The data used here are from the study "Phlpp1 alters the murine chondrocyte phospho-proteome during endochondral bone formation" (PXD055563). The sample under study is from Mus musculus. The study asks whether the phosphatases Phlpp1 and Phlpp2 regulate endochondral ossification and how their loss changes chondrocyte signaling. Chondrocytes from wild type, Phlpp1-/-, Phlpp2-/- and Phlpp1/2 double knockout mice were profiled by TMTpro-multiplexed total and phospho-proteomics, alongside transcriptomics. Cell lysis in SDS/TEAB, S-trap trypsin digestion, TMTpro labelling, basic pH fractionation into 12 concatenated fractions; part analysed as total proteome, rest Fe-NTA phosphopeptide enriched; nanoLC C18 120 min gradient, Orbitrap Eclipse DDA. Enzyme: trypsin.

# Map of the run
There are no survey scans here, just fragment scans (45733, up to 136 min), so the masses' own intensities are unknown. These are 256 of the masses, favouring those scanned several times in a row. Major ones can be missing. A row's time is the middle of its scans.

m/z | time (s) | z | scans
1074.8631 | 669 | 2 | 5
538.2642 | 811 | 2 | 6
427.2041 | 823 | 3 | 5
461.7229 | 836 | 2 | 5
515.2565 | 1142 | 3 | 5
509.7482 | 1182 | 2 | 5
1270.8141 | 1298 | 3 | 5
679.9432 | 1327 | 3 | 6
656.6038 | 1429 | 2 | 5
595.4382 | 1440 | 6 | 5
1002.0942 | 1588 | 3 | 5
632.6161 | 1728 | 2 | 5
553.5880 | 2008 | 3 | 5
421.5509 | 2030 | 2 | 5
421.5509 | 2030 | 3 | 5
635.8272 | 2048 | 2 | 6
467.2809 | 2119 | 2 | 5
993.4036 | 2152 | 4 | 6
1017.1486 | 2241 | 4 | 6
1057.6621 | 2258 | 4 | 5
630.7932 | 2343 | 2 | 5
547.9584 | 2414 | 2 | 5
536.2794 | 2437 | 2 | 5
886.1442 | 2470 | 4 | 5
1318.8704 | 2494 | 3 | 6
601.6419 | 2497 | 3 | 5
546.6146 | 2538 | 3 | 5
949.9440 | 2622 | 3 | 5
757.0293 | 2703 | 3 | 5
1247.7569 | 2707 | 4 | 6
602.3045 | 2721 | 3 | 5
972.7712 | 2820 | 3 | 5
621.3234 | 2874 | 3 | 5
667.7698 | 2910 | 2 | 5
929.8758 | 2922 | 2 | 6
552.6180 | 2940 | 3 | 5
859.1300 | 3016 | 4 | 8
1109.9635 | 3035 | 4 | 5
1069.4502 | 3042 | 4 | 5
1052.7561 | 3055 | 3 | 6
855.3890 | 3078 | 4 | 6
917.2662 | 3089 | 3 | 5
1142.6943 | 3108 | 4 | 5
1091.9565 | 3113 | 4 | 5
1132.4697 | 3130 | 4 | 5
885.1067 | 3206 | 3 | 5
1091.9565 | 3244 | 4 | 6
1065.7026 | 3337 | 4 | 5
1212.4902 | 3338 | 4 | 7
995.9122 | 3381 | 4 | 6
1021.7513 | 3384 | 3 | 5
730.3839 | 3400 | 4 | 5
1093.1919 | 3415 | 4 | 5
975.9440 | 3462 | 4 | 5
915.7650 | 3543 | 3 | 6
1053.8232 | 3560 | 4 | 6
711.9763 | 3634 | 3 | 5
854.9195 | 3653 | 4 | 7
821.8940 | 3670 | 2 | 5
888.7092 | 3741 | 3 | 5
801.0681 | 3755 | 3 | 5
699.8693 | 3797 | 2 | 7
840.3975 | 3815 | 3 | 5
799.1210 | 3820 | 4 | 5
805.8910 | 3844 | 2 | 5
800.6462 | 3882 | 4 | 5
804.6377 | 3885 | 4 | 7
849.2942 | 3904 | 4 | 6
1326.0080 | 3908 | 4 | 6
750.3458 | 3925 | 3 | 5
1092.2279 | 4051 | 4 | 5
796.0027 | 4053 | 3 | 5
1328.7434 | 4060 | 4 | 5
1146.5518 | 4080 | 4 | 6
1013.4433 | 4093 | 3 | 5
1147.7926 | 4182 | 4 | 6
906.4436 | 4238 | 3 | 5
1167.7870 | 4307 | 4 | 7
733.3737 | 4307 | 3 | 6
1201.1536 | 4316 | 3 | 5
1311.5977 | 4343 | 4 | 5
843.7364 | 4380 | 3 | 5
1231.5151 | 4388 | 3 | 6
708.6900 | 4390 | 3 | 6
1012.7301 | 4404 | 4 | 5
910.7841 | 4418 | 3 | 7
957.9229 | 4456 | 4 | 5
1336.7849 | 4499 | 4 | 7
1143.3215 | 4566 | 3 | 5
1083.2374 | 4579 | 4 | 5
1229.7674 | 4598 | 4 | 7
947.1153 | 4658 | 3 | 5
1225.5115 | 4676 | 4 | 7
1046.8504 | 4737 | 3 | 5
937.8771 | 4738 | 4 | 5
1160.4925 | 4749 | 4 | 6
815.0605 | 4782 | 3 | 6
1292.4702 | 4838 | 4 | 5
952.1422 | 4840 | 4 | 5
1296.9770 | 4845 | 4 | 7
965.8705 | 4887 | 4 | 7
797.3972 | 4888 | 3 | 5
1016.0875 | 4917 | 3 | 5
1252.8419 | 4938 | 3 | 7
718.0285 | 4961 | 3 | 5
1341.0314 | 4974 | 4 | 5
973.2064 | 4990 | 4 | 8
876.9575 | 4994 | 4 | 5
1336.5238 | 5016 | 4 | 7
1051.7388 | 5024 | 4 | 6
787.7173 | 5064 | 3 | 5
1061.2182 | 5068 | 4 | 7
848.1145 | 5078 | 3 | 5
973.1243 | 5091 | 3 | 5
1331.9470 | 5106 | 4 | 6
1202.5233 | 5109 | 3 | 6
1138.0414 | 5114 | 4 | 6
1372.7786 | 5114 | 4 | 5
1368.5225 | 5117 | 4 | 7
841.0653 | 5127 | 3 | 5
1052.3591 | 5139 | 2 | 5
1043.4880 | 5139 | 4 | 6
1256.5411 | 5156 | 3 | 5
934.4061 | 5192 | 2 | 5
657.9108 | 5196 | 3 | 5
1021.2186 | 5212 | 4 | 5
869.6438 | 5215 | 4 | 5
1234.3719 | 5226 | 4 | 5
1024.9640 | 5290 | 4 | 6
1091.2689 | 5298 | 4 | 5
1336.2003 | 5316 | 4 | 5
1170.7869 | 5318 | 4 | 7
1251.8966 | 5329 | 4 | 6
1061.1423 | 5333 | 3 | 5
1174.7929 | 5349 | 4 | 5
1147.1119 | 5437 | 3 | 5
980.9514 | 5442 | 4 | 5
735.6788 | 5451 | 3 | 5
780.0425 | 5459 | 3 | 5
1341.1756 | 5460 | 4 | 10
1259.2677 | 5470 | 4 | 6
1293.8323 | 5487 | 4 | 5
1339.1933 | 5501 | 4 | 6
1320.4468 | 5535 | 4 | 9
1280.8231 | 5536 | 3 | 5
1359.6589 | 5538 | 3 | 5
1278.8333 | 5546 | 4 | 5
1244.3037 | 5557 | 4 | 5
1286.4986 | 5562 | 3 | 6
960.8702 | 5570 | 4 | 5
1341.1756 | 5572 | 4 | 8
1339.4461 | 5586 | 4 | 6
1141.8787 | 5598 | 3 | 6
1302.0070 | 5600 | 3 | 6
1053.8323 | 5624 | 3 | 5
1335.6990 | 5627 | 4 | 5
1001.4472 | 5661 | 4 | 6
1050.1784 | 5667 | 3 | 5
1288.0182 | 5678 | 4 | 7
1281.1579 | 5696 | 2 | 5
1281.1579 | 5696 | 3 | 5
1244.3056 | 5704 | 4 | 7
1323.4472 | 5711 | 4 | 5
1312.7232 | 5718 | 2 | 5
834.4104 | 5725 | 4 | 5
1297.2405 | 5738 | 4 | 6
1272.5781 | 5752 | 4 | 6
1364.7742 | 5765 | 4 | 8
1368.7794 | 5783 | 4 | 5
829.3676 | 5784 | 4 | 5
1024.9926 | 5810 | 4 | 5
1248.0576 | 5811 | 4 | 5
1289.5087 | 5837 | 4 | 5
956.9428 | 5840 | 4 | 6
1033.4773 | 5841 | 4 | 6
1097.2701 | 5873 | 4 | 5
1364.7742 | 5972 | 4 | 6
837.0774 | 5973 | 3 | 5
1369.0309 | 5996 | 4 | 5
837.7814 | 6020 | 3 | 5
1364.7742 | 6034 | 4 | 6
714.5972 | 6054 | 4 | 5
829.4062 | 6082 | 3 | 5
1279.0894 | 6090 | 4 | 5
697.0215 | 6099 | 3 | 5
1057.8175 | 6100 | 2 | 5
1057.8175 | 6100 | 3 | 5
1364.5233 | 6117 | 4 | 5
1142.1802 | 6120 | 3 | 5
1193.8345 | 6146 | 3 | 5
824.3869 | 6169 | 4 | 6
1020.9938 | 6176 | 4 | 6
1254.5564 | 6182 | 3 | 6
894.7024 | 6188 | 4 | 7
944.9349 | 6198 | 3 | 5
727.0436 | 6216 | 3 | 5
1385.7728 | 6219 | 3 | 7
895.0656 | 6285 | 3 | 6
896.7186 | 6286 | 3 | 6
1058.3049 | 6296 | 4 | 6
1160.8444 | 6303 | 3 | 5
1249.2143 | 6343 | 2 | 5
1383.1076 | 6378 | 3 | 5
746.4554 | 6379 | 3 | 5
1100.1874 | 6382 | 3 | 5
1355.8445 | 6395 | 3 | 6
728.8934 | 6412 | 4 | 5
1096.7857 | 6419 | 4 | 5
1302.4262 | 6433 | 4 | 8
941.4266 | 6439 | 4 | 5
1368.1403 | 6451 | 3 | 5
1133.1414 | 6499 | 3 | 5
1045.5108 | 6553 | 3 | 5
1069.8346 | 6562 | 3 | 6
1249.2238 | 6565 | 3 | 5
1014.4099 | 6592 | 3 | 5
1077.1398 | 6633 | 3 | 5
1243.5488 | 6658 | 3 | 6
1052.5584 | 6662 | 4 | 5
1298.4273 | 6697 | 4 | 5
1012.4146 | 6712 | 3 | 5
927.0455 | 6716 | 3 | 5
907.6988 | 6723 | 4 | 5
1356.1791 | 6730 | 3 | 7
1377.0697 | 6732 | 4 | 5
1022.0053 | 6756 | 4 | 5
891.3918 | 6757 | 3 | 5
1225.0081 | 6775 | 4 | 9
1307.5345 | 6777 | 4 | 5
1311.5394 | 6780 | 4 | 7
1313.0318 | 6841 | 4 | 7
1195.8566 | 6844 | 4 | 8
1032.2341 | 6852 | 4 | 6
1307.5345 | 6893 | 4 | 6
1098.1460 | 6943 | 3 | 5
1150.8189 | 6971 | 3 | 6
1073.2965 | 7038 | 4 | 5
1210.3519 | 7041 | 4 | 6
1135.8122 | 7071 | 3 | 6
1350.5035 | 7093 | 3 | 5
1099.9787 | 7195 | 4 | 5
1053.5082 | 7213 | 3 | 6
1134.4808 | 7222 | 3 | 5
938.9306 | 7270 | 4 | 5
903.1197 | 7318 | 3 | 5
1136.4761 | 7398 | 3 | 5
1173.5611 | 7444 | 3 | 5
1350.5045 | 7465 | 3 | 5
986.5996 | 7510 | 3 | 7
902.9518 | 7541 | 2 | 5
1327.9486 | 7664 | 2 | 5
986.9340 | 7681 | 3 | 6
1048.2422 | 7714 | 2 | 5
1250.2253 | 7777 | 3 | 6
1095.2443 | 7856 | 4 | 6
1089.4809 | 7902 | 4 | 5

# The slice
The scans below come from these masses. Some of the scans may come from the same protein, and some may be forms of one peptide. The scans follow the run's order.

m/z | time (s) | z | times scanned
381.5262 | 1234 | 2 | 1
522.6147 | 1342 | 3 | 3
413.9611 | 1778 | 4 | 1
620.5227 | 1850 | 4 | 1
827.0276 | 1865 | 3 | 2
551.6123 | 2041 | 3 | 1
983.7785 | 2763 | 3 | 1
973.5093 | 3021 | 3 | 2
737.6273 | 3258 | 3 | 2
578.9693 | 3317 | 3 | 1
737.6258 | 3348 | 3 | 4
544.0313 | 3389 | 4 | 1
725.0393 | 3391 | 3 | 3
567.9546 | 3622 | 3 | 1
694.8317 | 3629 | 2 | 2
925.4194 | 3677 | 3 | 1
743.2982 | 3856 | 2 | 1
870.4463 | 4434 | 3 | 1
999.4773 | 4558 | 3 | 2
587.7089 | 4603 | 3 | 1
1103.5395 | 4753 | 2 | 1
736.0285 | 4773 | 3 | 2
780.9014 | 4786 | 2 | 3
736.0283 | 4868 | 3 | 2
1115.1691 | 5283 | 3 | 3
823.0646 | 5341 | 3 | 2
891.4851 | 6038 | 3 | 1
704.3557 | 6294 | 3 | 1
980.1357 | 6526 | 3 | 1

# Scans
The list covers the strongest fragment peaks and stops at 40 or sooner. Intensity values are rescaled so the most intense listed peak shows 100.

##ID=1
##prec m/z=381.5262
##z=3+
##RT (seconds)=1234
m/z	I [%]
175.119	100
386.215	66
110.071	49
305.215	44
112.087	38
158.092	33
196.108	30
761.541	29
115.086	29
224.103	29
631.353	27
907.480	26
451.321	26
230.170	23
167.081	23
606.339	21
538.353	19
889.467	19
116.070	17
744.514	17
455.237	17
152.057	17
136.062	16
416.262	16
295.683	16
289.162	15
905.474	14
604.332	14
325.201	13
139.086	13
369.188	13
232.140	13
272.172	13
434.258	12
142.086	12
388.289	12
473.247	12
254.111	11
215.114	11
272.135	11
First choice: [+304.2071]-ERS[+79.9663]PGGR
Estimated confidence: confident
Source protein: Torsin-1A-interacting protein 1 (Tor1aip1, Q921T2) (or a close relative)
Marked peaks:
175.119: y1
232.140: y2
289.162: y3
386.215: y4
434.258: b1
295.683: b2^2+
158.092: y1-NH3
215.114: y2-NH3
272.135: y3-NH3
369.188: y4-NH3
455.237: y5-H3PO4
112.087: imm(R-NH3)
305.215: whole tag

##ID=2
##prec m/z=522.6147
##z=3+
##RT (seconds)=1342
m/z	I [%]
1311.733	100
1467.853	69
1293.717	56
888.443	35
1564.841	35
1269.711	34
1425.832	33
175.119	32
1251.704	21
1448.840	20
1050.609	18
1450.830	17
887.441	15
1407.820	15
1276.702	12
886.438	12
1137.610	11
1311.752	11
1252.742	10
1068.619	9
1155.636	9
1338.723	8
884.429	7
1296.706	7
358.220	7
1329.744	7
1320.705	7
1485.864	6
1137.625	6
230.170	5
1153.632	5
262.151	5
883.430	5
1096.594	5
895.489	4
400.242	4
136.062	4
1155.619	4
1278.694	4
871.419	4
First choice: [+304.2071]-SK[+304.2071]EDS[+79.9663]RR
Estimated confidence: fairly confident
Source protein: Transformer-2 protein homolog beta (Tra2b, P62996)
Marked peaks:
175.119: y1
1068.619: b4
400.242: y3-H3PO4
1050.609: b4-H2O
1137.625: b5-H3PO4
1293.717: b6-H3PO4

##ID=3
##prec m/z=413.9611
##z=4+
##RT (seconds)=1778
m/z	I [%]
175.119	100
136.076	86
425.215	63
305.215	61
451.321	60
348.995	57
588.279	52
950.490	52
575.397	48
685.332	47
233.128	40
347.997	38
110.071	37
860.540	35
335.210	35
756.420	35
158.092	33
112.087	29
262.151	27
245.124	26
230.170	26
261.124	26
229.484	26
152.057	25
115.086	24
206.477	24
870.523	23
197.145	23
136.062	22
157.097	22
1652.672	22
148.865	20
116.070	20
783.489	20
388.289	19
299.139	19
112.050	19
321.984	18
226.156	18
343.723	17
First choice: [+304.2071]-RRS[+79.9663]PSPYYSR
Estimated confidence: fairly confident
Source protein: Transformer-2 protein homolog beta (Tra2b, P62996) (or a close relative)
Marked peaks:
175.119: y1
262.151: y2
425.215: y3
588.279: y4
685.332: y5
206.477: b2^3+
158.092: y1-NH3
245.124: y2-NH3
343.723: b3-H3PO4^2+
783.489: b4-H3PO4
870.523: b5-H3PO4
950.490: b5-H2O
756.420: a3
233.128: internal PY-CO
261.124: internal PY
112.087: imm(R-NH3)
136.076: imm(Y)
305.215: whole tag

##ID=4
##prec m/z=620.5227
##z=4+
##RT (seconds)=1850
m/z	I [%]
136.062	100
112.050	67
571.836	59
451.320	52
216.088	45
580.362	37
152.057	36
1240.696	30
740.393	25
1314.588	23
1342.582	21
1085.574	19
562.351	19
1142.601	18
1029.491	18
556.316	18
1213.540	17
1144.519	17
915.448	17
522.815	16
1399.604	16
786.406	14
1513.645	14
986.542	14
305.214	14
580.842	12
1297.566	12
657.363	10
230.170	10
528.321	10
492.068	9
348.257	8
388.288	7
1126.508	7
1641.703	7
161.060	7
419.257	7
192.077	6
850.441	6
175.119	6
First choice: [+304.2071]-GGHTEENDS[+79.9663]EGNQC[+57.0215]EK[+304.2071]
Estimated confidence: confident
Source protein: Zinc finger protein 869 (Zfp869, Q9DC47)
Marked peaks:
451.320: y1
580.362: y2
740.393: y3
419.257: b2
556.316: b3
657.363: b4
786.406: b5
915.448: b6
1029.491: b7
1144.519: b8
562.351: y2-H2O
850.441: y4-H2O
1126.508: b8-H2O
1213.540: b9-H3PO4
1342.582: b10-H3PO4
1399.604: b11-H3PO4
1513.645: b12-H3PO4
1641.703: b13-H3PO4
528.321: a3
305.214: whole tag

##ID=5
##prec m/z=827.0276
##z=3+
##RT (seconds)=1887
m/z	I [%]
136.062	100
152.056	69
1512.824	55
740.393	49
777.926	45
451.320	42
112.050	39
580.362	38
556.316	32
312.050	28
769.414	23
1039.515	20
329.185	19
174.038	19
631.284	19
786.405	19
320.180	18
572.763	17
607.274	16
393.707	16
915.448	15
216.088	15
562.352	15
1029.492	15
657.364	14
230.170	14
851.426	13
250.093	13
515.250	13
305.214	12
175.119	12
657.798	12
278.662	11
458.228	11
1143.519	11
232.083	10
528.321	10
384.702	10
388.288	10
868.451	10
The same neutral mass as scan 4, in a different charge state. Recurring here: scan 4's b3, b4, b5, b6, b7, y1, y2 and y3.
First choice: [+304.2071]-GGHTEENDS[+79.9663]EGNQC[+57.0215]EK[+304.2071]
Estimated confidence: confident
Source protein: Zinc finger protein 869 (Zfp869, Q9DC47)
Marked peaks:
451.320: y1
580.362: y2
740.393: y3
868.451: y4
1039.515: y6
556.316: b3
278.662: b3^2+
657.364: b4
329.185: b4^2+
786.405: b5
393.707: b5^2+
915.448: b6
458.228: b6^2+
1029.492: b7
515.250: b7^2+
572.763: b8^2+
562.352: y2-H2O
851.426: y4-NH3
320.180: b4-H2O^2+
384.702: b5-H2O^2+
607.274: b9-H3PO4^2+
528.321: a3
305.214: whole tag

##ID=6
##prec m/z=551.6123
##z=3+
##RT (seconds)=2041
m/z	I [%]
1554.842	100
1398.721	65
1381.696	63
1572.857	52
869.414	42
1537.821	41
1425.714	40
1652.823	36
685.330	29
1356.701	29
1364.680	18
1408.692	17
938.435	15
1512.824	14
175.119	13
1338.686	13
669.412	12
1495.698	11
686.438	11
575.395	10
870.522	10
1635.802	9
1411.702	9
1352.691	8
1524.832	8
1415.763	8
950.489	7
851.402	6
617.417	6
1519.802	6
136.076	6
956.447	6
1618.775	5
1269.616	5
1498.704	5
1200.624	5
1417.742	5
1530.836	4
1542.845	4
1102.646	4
First choice: [+304.2071]-RRS[+79.9663]PSPYYSR
Estimated confidence: fairly confident
Source protein: Transformer-2 protein homolog beta (Tra2b, P62996) (or a close relative)
Marked peaks:
175.119: y1
685.330: y5
869.414: y7
617.417: b2
851.402: y7-H2O
938.435: y8-H3PO4
686.438: b3-H3PO4
870.522: b5-H3PO4
950.489: b5-H2O
1652.823: parent
136.076: imm(Y)

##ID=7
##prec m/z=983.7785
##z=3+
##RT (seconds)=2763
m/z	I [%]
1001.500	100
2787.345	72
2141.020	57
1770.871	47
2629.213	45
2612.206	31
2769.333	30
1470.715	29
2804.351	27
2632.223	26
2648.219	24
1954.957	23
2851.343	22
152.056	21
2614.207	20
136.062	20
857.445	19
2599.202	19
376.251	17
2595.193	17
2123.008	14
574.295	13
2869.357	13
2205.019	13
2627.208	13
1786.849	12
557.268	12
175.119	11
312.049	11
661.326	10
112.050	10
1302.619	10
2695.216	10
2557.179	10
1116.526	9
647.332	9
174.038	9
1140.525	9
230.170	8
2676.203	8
First choice: [+304.2071]-ASS[+79.9663]DGEGTM[+15.9949]SRPASVDGSPVSPSTNR
Estimated confidence: tentative
Close rivals: [+304.2071]-AS[+79.9663]SDGEGTM[+15.9949]SRPASVDGSPVSPSTNR - doubtful
Source protein: Insulin receptor substrate 1 (Irs1, P35569)
Marked peaks (top candidate):
175.119: y1
574.295: y5
661.326: y6
857.445: y8
1001.500: y10
1116.526: y11
1302.619: y13
1470.715: y15
2205.019: y22
376.251: b1
557.268: y5-NH3
1954.957: y20-CH4SO
2141.020: y22-CH4SO
647.332: b4-H3PO4

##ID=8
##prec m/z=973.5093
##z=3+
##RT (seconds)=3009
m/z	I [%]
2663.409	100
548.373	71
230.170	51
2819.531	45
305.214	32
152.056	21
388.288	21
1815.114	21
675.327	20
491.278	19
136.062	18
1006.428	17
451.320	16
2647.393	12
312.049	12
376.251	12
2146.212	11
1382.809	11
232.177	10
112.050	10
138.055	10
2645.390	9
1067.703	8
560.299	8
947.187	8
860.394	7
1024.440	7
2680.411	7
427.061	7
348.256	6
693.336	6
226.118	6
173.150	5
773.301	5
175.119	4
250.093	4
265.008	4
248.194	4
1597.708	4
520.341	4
First choice: [+304.2071]-ADS[+79.9663]DSEDK[+304.2071]GEESK[+304.2071]PK[+304.2071]
Estimated confidence: fairly confident
Close rivals: [+304.2071]-ADSDS[+79.9663]EDK[+304.2071]GEESK[+304.2071]PK[+304.2071] - doubtful
Source protein: Chromobox protein homolog 1 (Cbx1, P83917)
Marked peaks (top candidate):
451.320: y1
548.373: y2
1067.703: y4
1382.809: y7
1815.114: y8
2146.212: y11
376.251: b1
491.278: b2
773.301: b4
560.299: b3-H3PO4
675.327: b4-H3PO4
1006.428: b7-H3PO4
348.256: a1
305.214: whole tag

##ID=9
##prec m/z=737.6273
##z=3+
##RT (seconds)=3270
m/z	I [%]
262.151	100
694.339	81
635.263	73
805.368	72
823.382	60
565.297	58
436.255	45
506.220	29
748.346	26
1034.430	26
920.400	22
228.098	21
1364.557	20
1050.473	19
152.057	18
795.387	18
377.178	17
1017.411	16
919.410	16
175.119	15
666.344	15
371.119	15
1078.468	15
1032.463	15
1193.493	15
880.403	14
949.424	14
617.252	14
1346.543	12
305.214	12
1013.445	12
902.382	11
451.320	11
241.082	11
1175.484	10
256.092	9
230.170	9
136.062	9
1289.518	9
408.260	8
First choice: [+304.2071]-MEEEGS[+79.9663]EDNGLEEDSR as its M+1 isotope
Estimated confidence: fairly confident
Marked peaks:
175.119: y1
262.151: y2
377.178: y3
506.220: y4
635.263: y5
748.346: y6
805.368: y7
919.410: y8
1034.430: y9
436.255: b1
565.297: b2
694.339: b3
823.382: b4
880.403: b5
617.252: y5-H2O
902.382: y8-NH3
1017.411: y9-NH3
1289.518: y12-H3PO4
949.424: b6-H3PO4
1078.468: b7-H3PO4
1193.493: b8-H3PO4
1364.557: b10-H3PO4
408.260: a1
666.344: a3
795.387: a4
305.214: whole tag

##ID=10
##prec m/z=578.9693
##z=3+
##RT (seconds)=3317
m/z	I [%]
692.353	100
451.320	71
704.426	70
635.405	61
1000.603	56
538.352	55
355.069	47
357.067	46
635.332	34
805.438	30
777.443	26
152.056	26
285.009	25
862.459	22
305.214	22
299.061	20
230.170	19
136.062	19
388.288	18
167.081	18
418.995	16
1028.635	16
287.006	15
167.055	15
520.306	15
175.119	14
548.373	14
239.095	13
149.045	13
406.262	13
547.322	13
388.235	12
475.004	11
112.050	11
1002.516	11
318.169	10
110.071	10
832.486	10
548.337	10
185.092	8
First choice: [+304.2071]-TNDGIGAS[+79.9663]PSK[+304.2071]
Estimated confidence: confident
Source protein: Transcription factor E2F6 (E2f6, O54917)
Marked peaks:
451.320: y1
538.352: y2
635.405: y3
406.262: b1
520.306: b2
635.332: b3
692.353: b4
805.438: b5
862.459: b6
704.426: y4-H3PO4
388.235: y5-H3PO4^2+
832.486: y6-H3PO4
1002.516: b8-H3PO4
777.443: a5
167.081: internal PS-H2O
185.092: internal PS
305.214: whole tag

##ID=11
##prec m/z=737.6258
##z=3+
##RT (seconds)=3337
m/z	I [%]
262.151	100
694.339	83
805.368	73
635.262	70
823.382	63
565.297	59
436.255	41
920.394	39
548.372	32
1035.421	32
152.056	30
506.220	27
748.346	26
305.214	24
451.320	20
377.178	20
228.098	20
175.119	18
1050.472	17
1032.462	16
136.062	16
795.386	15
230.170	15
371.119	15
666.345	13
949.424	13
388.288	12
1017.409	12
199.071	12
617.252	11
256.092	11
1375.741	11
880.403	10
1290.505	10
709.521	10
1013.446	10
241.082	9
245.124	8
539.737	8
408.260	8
First choice: [+304.2071]-MEEEGS[+79.9663]EDNGLEEDSR as its M+1 isotope
Estimated confidence: fairly confident
Marked peaks:
175.119: y1
262.151: y2
377.178: y3
506.220: y4
635.262: y5
748.346: y6
805.368: y7
436.255: b1
565.297: b2
694.339: b3
823.382: b4
880.403: b5
245.124: y2-NH3
617.252: y5-H2O
1017.409: y9-NH3
949.424: b6-H3PO4
408.260: a1
666.345: a3
795.386: a4
305.214: whole tag

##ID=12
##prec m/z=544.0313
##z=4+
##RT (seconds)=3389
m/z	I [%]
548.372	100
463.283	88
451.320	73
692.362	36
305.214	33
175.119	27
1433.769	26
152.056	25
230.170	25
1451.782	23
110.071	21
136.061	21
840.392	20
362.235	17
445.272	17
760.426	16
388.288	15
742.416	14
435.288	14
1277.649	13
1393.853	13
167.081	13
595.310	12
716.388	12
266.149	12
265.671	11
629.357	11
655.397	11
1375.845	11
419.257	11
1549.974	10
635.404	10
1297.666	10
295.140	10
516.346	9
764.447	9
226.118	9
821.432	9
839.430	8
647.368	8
First choice: [+304.2071]-GTPSSSPVS[+79.9663]PQESPK[+304.2071]
Estimated confidence: fairly confident
Close rivals: [+304.2071]-GTPSSS[+79.9663]PVSPQESPK[+304.2071] - doubtful
Source protein: Sorbin and SH3 domain-containing protein 1 (Sorbs1, Q62417)
Marked peaks (top candidate):
451.320: y1
548.372: y2
635.404: y3
764.447: y4
362.235: b1
463.283: b2
647.368: b4
821.432: b6
445.272: b2-H2O
629.357: b4-H2O
716.388: b5-H2O
435.288: a2
226.118: internal PQ
305.214: whole tag

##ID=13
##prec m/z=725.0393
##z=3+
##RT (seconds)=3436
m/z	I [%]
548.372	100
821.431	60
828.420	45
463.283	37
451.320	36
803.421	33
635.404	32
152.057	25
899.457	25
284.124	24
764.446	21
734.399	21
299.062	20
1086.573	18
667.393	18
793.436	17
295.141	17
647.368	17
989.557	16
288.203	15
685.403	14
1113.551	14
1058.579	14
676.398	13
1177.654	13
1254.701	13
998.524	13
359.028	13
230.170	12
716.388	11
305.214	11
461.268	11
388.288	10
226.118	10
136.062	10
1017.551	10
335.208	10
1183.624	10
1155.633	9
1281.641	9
The same neutral mass as scan 12, at another charge. Recurring here: that scan's b2, b4, b6, y1, y2, y3 and y4.
First choice: [+304.2071]-GTPSSSPVS[+79.9663]PQESPK[+304.2071]
Estimated confidence: confident
Source protein: Sorbin and SH3 domain-containing protein 1 (Sorbs1, Q62417)
Marked peaks:
451.320: y1
548.372: y2
635.404: y3
764.446: y4
989.557: y6
463.283: b2
647.368: b4
734.399: b5
821.431: b6
1017.551: b8
1058.579: y7-H3PO4
1254.701: y9-H3PO4
716.388: b5-H2O
803.421: b6-H2O
1086.573: b9-H3PO4
1183.624: b10-H3PO4
793.436: a6
226.118: internal PQ
305.214: whole tag

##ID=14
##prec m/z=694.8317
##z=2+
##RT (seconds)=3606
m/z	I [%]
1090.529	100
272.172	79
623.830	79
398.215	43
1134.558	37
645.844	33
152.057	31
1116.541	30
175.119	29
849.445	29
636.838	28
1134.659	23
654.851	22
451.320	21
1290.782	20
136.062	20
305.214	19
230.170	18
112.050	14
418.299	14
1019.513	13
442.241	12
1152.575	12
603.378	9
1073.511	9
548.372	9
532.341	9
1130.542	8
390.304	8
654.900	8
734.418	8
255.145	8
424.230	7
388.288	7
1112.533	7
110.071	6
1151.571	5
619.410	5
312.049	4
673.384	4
First choice: [+304.2071]-INAMDTS[+79.9663]PR
Estimated confidence: fairly confident
Source protein: 1-phosphatidylinositol 3-phosphate 5-kinase (Pikfyve, Q9Z1T6)
Marked peaks:
175.119: y1
272.172: y2
418.299: b1
532.341: b2
603.378: b3
734.418: b4
849.445: b5
255.145: y2-NH3
442.241: y4-H3PO4
1019.513: b7-H3PO4
390.304: a1
645.844: parent-H3PO4^2+
305.214: whole tag

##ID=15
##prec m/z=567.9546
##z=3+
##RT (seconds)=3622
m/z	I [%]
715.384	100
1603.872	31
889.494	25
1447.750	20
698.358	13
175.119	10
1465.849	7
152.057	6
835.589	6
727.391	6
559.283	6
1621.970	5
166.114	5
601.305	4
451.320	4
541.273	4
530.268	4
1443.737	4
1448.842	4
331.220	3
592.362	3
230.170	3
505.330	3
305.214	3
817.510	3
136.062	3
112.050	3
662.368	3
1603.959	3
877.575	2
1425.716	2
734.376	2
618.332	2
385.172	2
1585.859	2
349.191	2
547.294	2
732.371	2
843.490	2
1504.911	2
First choice: [+304.2071]-LSSLS[+79.9663]DPASERR
Estimated confidence: fairly confident
Source protein: a variant or close relative of Sorbin and SH3 domain-containing protein 1 (Sorbs1, Q62417)
Marked peaks:
175.119: y1
331.220: y2
166.114: y2^2+
547.294: y4
618.332: y5
715.384: y6
505.330: b2
592.362: b3
530.268: y4-NH3
601.305: y5-NH3
698.358: y6-NH3
349.191: y6-H2O^2+
889.494: b6-H3PO4
385.172: internal PASE
541.273: internal PASER
305.214: whole tag

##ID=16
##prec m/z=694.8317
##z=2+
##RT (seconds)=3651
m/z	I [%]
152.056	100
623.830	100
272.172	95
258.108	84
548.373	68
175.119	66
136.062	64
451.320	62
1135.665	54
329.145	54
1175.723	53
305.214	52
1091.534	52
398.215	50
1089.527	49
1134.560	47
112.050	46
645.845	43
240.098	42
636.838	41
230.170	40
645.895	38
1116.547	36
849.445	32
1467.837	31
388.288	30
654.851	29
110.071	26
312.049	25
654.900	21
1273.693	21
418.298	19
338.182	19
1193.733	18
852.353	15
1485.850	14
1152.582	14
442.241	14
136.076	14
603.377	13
Same precursor as scan 14. The peaks in common include that scan's b1, b3, b5, y1 and y2.
First choice: [+304.2071]-INAMDTS[+79.9663]PR
Estimated confidence: fairly confident
Close rivals: [+304.2071]-INAMDT[+79.9663]SPR - doubtful
Source protein: 1-phosphatidylinositol 3-phosphate 5-kinase (Pikfyve, Q9Z1T6)
Marked peaks (top candidate):
175.119: y1
272.172: y2
418.298: b1
603.377: b3
849.445: b5
442.241: y4-H3PO4
645.845: parent-H3PO4^2+
305.214: whole tag

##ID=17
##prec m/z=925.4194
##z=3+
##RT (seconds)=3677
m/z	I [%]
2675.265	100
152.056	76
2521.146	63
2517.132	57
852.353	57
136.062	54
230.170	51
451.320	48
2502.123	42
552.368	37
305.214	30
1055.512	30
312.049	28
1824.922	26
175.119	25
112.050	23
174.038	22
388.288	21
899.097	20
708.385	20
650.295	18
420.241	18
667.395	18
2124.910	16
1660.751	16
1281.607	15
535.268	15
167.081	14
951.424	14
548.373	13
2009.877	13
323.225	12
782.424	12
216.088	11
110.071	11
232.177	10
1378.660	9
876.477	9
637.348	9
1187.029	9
First choice: [+304.2071]-DDDSDVHS[+79.9663]PRYSFSDDTK[+304.2071]
Estimated confidence: tentative
Close rivals: [+304.2071]-DDDSDVHSPRYSFS[+79.9663]DDTK[+304.2071] - doubtful; [+304.2071]-DDDSDVHSPRYS[+79.9663]FSDDTK[+304.2071] - doubtful
Source protein: Sorbin and SH3 domain-containing protein 1 (Sorbs1, Q62417)
Marked peaks (top candidate):
451.320: y1
552.368: y2
667.395: y3
782.424: y4
420.241: b1
535.268: b2
650.295: b3
852.353: b5
951.424: b6
1824.922: y13-H3PO4
1660.751: b12-H3PO4
2009.877: b15-H3PO4
2124.910: b16-H3PO4
110.071: imm(H)
305.214: whole tag

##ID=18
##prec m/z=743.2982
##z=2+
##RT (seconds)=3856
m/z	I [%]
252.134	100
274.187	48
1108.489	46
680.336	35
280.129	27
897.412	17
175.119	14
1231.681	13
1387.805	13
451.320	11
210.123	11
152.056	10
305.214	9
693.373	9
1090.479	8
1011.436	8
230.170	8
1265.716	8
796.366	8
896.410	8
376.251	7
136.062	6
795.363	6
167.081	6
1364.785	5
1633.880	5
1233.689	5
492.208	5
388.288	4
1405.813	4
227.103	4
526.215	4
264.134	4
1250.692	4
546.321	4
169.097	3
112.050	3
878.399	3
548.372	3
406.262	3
First choice: [+42.0106]-AS[+79.9663]PPDTDGFSDVR
Estimated confidence: confident
Source protein: Insulin receptor substrate 1 (Irs1, P35569)
Marked peaks:
175.119: y1
274.187: y2
680.336: y6
795.363: y7
896.410: y8
1011.436: y9
1108.489: y10
878.399: y8-H2O
1090.479: y10-H2O
280.129: b3-H3PO4
492.208: b5-H3PO4
526.215: internal PPDTD

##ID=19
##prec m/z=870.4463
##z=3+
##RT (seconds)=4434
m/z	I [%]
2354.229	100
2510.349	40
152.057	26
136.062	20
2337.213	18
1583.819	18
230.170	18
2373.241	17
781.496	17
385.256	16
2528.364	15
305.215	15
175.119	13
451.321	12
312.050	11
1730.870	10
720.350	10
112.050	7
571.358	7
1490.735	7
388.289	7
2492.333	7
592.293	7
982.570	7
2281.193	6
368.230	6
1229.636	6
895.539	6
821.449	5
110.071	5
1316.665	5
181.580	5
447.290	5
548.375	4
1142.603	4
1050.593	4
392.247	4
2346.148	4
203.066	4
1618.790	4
First choice: [+304.2071]-SK[+304.2071]S[+79.9663]QSSSSC[+57.0215]SNPISVPLR
Estimated confidence: fairly confident
Close rivals: [+304.2071]-S[+79.9663]K[+304.2071]SQSSSSC[+57.0215]SNPISVPLR - doubtful
Source protein: Insulin receptor substrate 1 (Irs1, P35569)
Marked peaks (top candidate):
175.119: y1
385.256: y3
571.358: y5
781.496: y7
895.539: y8
982.570: y9
1142.603: y10
1229.636: y11
1316.665: y12
1490.735: y14
1618.790: y15
392.247: b1
368.230: y3-NH3
447.290: b3-H3PO4^2+
1730.870: b11-H3PO4
305.215: whole tag

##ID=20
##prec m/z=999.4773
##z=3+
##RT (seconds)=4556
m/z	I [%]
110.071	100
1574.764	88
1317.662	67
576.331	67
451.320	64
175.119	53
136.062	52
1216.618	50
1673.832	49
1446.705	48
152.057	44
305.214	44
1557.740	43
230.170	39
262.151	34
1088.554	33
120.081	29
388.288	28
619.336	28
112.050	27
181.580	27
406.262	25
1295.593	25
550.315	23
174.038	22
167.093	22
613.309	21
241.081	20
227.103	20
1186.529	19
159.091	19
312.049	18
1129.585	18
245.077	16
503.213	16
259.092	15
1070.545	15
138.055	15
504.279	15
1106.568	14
First choice: [+304.2071]-TTS[+79.9663]PATDAGHVQETSEPSLQALESR
Estimated confidence: fairly confident
Close rivals: [+304.2071]-TT[+79.9663]SPATDAGHVQETSEPSLQALESR - doubtful
Source protein: Aminoacyl tRNA synthase complex-interacting multifunctional protein 2 (Aimp2, Q8R010)
Marked peaks (top candidate):
175.119: y1
262.151: y2
504.279: y4
1129.585: y10
1216.618: y11
1317.662: y12
1446.705: y13
1574.764: y14
1673.832: y15
406.262: b1
1186.529: b9
1557.740: y14-NH3
576.331: b3-H3PO4
1088.554: b9-H3PO4
613.309: b10-H3PO4^2+
227.103: internal EP
110.071: imm(H)
305.214: whole tag

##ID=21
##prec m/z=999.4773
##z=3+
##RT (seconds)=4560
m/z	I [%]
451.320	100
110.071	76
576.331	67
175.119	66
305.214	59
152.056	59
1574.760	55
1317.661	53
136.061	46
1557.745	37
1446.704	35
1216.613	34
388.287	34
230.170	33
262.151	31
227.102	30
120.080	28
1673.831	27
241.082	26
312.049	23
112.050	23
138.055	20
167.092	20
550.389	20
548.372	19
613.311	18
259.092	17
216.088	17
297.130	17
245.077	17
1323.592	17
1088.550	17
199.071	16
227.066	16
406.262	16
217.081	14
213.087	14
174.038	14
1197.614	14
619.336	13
Same precursor as scan 20 and at about the same time. Shared peaks include that scan's b1, y1, y2, y11, y12, y13, y14 and y15.
First choice: [+304.2071]-TTS[+79.9663]PATDAGHVQETSEPSLQALESR
Estimated confidence: leaning
Close rivals: [+304.2071]-TT[+79.9663]SPATDAGHVQETSEPSLQALESR - doubtful
Source protein: Aminoacyl tRNA synthase complex-interacting multifunctional protein 2 (Aimp2, Q8R010)
Marked peaks (top candidate):
175.119: y1
262.151: y2
1216.613: y11
1317.661: y12
1446.704: y13
1574.760: y14
1673.831: y15
406.262: b1
1323.592: b10
1557.745: y14-NH3
576.331: b3-H3PO4
1088.550: b9-H3PO4
613.311: b10-H3PO4^2+
199.071: internal TD-H2O
217.081: internal TD
227.102: internal EP
110.071: imm(H)
305.214: whole tag

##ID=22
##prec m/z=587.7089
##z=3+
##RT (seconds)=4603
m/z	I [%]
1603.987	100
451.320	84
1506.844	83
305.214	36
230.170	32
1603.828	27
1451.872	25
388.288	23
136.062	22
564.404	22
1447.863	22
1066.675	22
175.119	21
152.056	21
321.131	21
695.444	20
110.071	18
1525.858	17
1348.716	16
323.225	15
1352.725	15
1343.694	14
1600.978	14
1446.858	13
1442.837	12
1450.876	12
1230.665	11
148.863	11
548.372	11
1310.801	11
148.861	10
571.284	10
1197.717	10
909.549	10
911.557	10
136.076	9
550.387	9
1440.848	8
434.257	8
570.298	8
First choice: [+304.2071]-K[+304.2071]TLDMIK[+304.2071]
Estimated confidence: fairly confident
Source protein: Endoplasmin (Hsp90b1, P08113)
Marked peaks:
451.320: y1
564.404: y2
695.444: y3
1066.675: b4
1197.717: b5
1310.801: b6
305.214: whole tag

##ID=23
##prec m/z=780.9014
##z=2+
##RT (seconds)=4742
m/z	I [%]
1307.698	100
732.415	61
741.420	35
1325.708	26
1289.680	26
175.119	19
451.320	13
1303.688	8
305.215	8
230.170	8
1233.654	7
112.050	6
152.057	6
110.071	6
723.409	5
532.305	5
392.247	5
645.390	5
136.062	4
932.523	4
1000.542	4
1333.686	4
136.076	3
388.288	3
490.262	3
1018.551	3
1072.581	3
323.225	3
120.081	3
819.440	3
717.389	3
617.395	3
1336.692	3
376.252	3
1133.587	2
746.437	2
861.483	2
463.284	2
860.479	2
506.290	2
First choice: [+304.2071]-SAS[+79.9663]ITNLSLDR
Estimated confidence: fairly confident
Source protein: 1-phosphatidylinositol 3-phosphate 5-kinase (Pikfyve, Q9Z1T6)
Marked peaks:
175.119: y1
490.262: y4
717.389: y6
392.247: b1
463.284: b2
1000.542: y9-H3PO4
532.305: b3-H3PO4
645.390: b4-H3PO4
746.437: b5-H3PO4
860.479: b6-H3PO4
305.215: whole tag
861.483: b6-H3PO4 iso1

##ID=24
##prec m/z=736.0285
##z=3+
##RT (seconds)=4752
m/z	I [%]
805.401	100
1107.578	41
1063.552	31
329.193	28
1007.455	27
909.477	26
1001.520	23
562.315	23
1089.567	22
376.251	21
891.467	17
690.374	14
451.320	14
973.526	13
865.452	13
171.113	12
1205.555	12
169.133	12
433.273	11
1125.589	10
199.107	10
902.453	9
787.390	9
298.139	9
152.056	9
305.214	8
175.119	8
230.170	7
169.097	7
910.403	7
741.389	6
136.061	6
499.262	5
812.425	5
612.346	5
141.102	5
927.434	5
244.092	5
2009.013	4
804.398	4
First choice: [+304.2071]-AGEQDPVPTPAELTS[+79.9663]PGR
Estimated confidence: fairly confident
Close rivals: [+304.2071]-AGEQDPVPTPAELT[+79.9663]SPGR - doubtful
Source protein: Sorbin and SH3 domain-containing protein 1 (Sorbs1, Q62417)
Marked peaks (top candidate):
175.119: y1
329.193: y3
910.403: y8
1007.455: y9
1205.555: y11
376.251: b1
433.273: b2
562.315: b3
690.374: b4
805.401: b5
902.453: b6
1001.520: b7
499.262: y5-H3PO4
612.346: y6-H3PO4
741.389: y7-H3PO4
812.425: y8-H3PO4
909.477: y9-H3PO4
1107.578: y11-H3PO4
787.390: b5-H2O
973.526: a7
141.102: internal PA-CO
169.097: internal PA
171.113: internal PT-CO
199.107: internal PT
244.092: internal QD
298.139: internal PAE
305.214: whole tag

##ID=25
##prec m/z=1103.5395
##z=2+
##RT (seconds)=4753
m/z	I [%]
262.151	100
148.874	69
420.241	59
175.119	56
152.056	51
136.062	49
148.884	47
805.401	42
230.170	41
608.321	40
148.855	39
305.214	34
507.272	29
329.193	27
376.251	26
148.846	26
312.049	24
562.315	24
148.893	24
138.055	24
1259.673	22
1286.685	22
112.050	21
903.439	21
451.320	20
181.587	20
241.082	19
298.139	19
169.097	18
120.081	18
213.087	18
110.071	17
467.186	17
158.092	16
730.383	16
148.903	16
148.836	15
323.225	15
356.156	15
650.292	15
First choice: [+304.2071]-AGEQDPVPTPAELTS[+79.9663]PGR
Estimated confidence: tentative
Close rivals: [+304.2071]-AGEQDPVPT[+79.9663]PAELTSPGR - doubtful; [+304.2071]-AGEQDPVPTPAELT[+79.9663]SPGR - doubtful
Source protein: Sorbin and SH3 domain-containing protein 1 (Sorbs1, Q62417)
Marked peaks (top candidate):
175.119: y1
329.193: y3
376.251: b1
562.315: b3
805.401: b5
158.092: y1-NH3
305.214: whole tag

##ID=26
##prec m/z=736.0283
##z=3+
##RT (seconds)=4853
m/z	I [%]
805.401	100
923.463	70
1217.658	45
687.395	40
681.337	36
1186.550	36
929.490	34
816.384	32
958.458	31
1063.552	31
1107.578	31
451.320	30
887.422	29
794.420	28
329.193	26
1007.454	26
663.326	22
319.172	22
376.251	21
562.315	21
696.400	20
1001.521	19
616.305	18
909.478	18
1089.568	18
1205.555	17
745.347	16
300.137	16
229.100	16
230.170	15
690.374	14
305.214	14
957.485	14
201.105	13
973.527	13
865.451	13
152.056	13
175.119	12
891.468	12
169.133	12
The same precursor as scan 24, but 2 min later. The peaks in common include that scan's b3, b4, b5, b7, y1, y3, y9 and y11.
First choice: [+304.2071]-AGEQDPVPTPAELTS[+79.9663]PGR
Estimated confidence: fairly confident
Close rivals: [+304.2071]-AGEQDPVPTPAELT[+79.9663]SPGR - doubtful
Source protein: Sorbin and SH3 domain-containing protein 1 (Sorbs1, Q62417)
Marked peaks (top candidate):
175.119: y1
329.193: y3
1007.454: y9
1205.555: y11
376.251: b1
562.315: b3
690.374: b4
805.401: b5
1001.521: b7
909.478: y9-H3PO4
1107.578: y11-H3PO4
973.527: a7
305.214: whole tag

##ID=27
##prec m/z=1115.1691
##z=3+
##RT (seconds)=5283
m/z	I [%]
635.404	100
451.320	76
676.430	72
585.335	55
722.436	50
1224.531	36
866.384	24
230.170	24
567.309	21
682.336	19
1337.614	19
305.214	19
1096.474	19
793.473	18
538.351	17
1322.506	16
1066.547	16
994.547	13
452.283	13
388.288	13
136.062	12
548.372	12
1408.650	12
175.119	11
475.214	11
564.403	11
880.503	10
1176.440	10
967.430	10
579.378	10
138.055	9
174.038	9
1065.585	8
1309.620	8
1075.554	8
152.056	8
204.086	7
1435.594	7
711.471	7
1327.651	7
First choice: [+304.2071]-FDDS[+79.9663]DTEQIAEEGDDNLANSASPSK[+304.2071]
Estimated confidence: fairly confident
Close rivals: [+304.2071]-FDDSDT[+79.9663]EQIAEEGDDNLANSASPSK[+304.2071] - doubtful
Source protein: 1-phosphatidylinositol 3-phosphate 5-kinase (Pikfyve, Q9Z1T6)
Marked peaks (top candidate):
451.320: y1
538.351: y2
635.404: y3
722.436: y4
793.473: y5
880.503: y6
994.547: y7
1065.585: y8
452.283: b1
567.309: b2
682.336: b3
1322.506: b8
1435.594: b9
866.384: b5-H3PO4
967.430: b6-H3PO4
1096.474: b7-H3PO4
1176.440: b7-H2O
1224.531: b8-H3PO4
1337.614: b9-H3PO4
1408.650: b10-H3PO4
305.214: whole tag

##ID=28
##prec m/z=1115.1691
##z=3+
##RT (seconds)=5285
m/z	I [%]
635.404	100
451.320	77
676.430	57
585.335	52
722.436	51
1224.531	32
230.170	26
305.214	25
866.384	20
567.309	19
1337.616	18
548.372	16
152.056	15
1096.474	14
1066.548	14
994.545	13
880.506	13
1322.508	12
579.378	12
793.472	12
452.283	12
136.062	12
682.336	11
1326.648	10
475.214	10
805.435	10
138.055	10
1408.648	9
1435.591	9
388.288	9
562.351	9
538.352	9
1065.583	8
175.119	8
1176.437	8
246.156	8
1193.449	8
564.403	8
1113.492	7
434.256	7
Same precursor as scan 27 and at about the same time. The peaks in common include scan 27's y1, y2, y3, y4, y5, y6, y7 and y8.
First choice: [+304.2071]-FDDS[+79.9663]DTEQIAEEGDDNLANSASPSK[+304.2071]
Estimated confidence: fairly confident
Source protein: 1-phosphatidylinositol 3-phosphate 5-kinase (Pikfyve, Q9Z1T6)
Marked peaks:
451.320: y1
538.352: y2
635.404: y3
722.436: y4
793.472: y5
880.506: y6
994.545: y7
1065.583: y8
452.283: b1
567.309: b2
682.336: b3
1322.508: b8
1435.591: b9
866.384: b5-H3PO4
1096.474: b7-H3PO4
1176.437: b7-H2O
1224.531: b8-H3PO4
1337.616: b9-H3PO4
1408.648: b10-H3PO4
305.214: whole tag

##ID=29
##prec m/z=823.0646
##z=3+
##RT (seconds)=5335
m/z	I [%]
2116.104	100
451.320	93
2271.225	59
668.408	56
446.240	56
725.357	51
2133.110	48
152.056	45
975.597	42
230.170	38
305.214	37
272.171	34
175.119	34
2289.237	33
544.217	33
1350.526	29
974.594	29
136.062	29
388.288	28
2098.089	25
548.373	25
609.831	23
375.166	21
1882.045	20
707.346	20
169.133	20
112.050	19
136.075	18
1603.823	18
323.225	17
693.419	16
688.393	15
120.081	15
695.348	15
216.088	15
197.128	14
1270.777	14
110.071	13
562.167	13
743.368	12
First choice: [+304.2071]-YS[+79.9663]FSDDTK[+304.2071]S[+79.9663]PLSVPR
Estimated confidence: tentative
Close rivals: [+304.2071]-YSFS[+79.9663]DDTK[+304.2071]S[+79.9663]PLSVPR - doubtful; [+304.2071]-YS[+79.9663]FSDDT[+79.9663]K[+304.2071]SPLSVPR - doubtful
Source protein: Sorbin and SH3 domain-containing protein 1 (Sorbs1, Q62417)
Marked peaks (top candidate):
175.119: y1
272.171: y2
668.408: y6
1270.777: y9-H3PO4
693.419: y10-H3PO4^2+
120.081: imm(F)
136.075: imm(Y)
305.214: whole tag

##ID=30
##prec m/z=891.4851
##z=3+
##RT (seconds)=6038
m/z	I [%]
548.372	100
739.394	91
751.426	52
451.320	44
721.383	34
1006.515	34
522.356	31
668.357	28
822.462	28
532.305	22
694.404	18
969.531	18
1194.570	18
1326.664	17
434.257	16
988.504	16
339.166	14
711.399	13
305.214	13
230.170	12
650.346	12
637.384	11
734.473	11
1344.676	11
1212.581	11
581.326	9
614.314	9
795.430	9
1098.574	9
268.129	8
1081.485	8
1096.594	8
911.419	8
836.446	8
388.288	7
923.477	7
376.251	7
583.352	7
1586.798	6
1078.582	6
First choice: [+304.2071]-ASS[+79.9663]PPSSTIPSTSLQLSVPK[+304.2071]
Estimated confidence: leaning
Close rivals: [+304.2071]-AS[+79.9663]SPPSSTIPSTSLQLSVPK[+304.2071] - doubtful
Source protein: Zinc finger protein 280C (Znf280c, Q6P3Y5)
Marked peaks (top candidate):
451.320: y1
548.372: y2
734.473: y4
376.251: b1
911.419: b6
1212.581: b9
532.305: b3-H3PO4
1081.485: b8-H2O
1194.570: b9-H2O
614.314: internal PSTSLQ
305.214: whole tag

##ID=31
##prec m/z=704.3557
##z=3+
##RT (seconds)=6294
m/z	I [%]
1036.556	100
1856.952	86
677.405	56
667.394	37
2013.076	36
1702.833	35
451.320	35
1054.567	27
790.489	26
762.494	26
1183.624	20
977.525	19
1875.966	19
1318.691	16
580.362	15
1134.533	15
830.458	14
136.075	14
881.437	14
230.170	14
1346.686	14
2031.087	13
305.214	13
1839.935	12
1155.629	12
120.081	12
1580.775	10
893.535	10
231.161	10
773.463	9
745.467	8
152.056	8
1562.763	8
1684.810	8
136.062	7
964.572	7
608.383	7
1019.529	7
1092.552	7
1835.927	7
First choice: [+304.2071]-RFS[+79.9663]IMDFYSEK[+304.2071]
Estimated confidence: confident
Source protein: Dynamin-binding protein (Dnmbp, Q6TXD4)
Marked peaks:
451.320: y1
580.362: y2
667.394: y3
830.458: y4
977.525: y5
1092.552: y6
231.161: b1^2+
608.383: b2
1134.533: b6
677.405: b3-H3PO4
790.489: b4-H3PO4
1036.556: b6-H3PO4
1183.624: b7-H3PO4
1346.686: b8-H3PO4
1562.763: b10-H3PO4
120.081: imm(F)
136.075: imm(Y)
305.214: whole tag

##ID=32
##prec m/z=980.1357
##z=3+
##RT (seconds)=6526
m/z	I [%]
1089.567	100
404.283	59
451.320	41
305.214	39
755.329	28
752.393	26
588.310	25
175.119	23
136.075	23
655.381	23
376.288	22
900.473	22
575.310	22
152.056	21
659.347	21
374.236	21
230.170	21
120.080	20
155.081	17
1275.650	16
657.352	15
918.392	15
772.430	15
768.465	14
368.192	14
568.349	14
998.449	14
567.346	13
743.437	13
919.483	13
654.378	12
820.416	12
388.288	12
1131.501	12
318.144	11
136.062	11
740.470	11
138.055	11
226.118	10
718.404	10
First choice: [+304.2071]-S[+79.9663]PGEYVNIEFGSGQPGYLAGPATSR
Estimated confidence: fairly confident
Source protein: Insulin receptor substrate 1 (Irs1, P35569)
Marked peaks:
175.119: y1
588.310: y6
659.347: y7
772.430: y8
1089.567: y11
755.329: b4
918.392: b5
1131.501: b7
657.352: b4-H3PO4
820.416: b5-H3PO4
919.483: b6-H3PO4
1275.650: b9-H3PO4
155.081: internal PG
226.118: internal QP
318.144: internal PGY
120.080: imm(F)
136.075: imm(Y)
305.214: whole tag

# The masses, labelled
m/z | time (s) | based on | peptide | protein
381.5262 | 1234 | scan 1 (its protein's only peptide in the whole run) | [+304.2071]-ERS[+79.9663]PGGR | Tor1aip1 (or a close relative) (rests on one peptide)
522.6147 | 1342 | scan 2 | [+304.2071]-SK[+304.2071]EDS[+79.9663]RR | Tra2b
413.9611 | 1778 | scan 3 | [+304.2071]-RRS[+79.9663]PSPYYSR | Tra2b (or a close relative)
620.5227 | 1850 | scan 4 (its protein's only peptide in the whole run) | [+304.2071]-GGHTEENDS[+79.9663]EGNQC[+57.0215]EK[+304.2071] | Zfp869 (rests on one peptide)
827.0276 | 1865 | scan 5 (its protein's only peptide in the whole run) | [+304.2071]-GGHTEENDS[+79.9663]EGNQC[+57.0215]EK[+304.2071] | Zfp869 (rests on one peptide)
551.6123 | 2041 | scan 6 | [+304.2071]-RRS[+79.9663]PSPYYSR | Tra2b (or a close relative)
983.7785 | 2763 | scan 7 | [+304.2071]-ASS[+79.9663]DGEGTM[+15.9949]SRPASVDGSPVSPSTNR (site uncertain) | Irs1
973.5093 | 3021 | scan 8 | [+304.2071]-ADS[+79.9663]DSEDK[+304.2071]GEESK[+304.2071]PK[+304.2071] (site uncertain) | Cbx1
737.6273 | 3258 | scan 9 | [+304.2071]-MEEEGS[+79.9663]EDNGLEEDSR as its M+1 isotope | -
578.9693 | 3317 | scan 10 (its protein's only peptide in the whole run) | [+304.2071]-TNDGIGAS[+79.9663]PSK[+304.2071] | E2f6 (rests on one peptide)
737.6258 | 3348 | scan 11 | [+304.2071]-MEEEGS[+79.9663]EDNGLEEDSR as its M+1 isotope | -
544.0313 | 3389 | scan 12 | [+304.2071]-GTPSSSPVS[+79.9663]PQESPK[+304.2071] (site uncertain) | Sorbs1
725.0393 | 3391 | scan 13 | [+304.2071]-GTPSSSPVS[+79.9663]PQESPK[+304.2071] | Sorbs1
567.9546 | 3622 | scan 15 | [+304.2071]-LSSLS[+79.9663]DPASERR | a variant or close relative of Sorbs1
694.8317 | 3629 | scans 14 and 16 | [+304.2071]-INAMDTS[+79.9663]PR | Pikfyve
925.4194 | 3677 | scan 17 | [+304.2071]-DDDSDVHS[+79.9663]PRYSFSDDTK[+304.2071] (site uncertain) | Sorbs1
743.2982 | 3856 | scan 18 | [+42.0106]-AS[+79.9663]PPDTDGFSDVR | Irs1
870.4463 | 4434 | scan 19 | [+304.2071]-SK[+304.2071]S[+79.9663]QSSSSC[+57.0215]SNPISVPLR (site uncertain) | Irs1
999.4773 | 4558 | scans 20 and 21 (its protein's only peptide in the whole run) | [+304.2071]-TTS[+79.9663]PATDAGHVQETSEPSLQALESR (site uncertain) | Aimp2 (rests on one peptide)
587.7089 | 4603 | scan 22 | [+304.2071]-K[+304.2071]TLDMIK[+304.2071] | Hsp90b1
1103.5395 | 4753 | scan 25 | [+304.2071]-AGEQDPVPTPAELTS[+79.9663]PGR (site uncertain) | Sorbs1
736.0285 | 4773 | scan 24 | [+304.2071]-AGEQDPVPTPAELTS[+79.9663]PGR (site uncertain) | Sorbs1
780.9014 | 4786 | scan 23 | [+304.2071]-SAS[+79.9663]ITNLSLDR | Pikfyve
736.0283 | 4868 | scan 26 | [+304.2071]-AGEQDPVPTPAELTS[+79.9663]PGR (site uncertain) | Sorbs1
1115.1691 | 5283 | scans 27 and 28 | [+304.2071]-FDDS[+79.9663]DTEQIAEEGDDNLANSASPSK[+304.2071] | Pikfyve
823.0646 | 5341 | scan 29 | [+304.2071]-YS[+79.9663]FSDDTK[+304.2071]S[+79.9663]PLSVPR (site uncertain) | Sorbs1
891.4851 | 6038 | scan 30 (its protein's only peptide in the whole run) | [+304.2071]-ASS[+79.9663]PPSSTIPSTSLQLSVPK[+304.2071] (site uncertain) | Znf280c (rests on one peptide)
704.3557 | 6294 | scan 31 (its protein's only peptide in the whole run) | [+304.2071]-RFS[+79.9663]IMDFYSEK[+304.2071] | Dnmbp (rests on one peptide)
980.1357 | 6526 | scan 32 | [+304.2071]-S[+79.9663]PGEYVNIEFGSGQPGYLAGPATSR | Irs1

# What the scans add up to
- Scans 2, 3 and 6: 2 peptides of Transformer-2 protein homolog beta (Tra2b, P62996). These scans cover residues 39-45 and 262-271 of its 288 residues. 1 of the peptides could also come from a close relative.
- Scans 7, 18, 19 and 32: 4 peptides of Insulin receptor substrate 1 (Irs1, P35569). These scans cover residues 2-14, 263-280, 323-348 and 887-911 of its 1233 residues.
- Scans 12, 13, 15, 17, 24, 25, 26 and 29: 5 peptides of Sorbin and SH3 domain-containing protein 1 (Sorbs1, Q62417) or of its close relatives.
- Scans 14, 16, 23, 27 and 28: 3 peptides of 1-phosphatidylinositol 3-phosphate 5-kinase (Pikfyve, Q9Z1T6). These scans cover residues 305-315, 472-496 and 1537-1545 of its 2097 residues.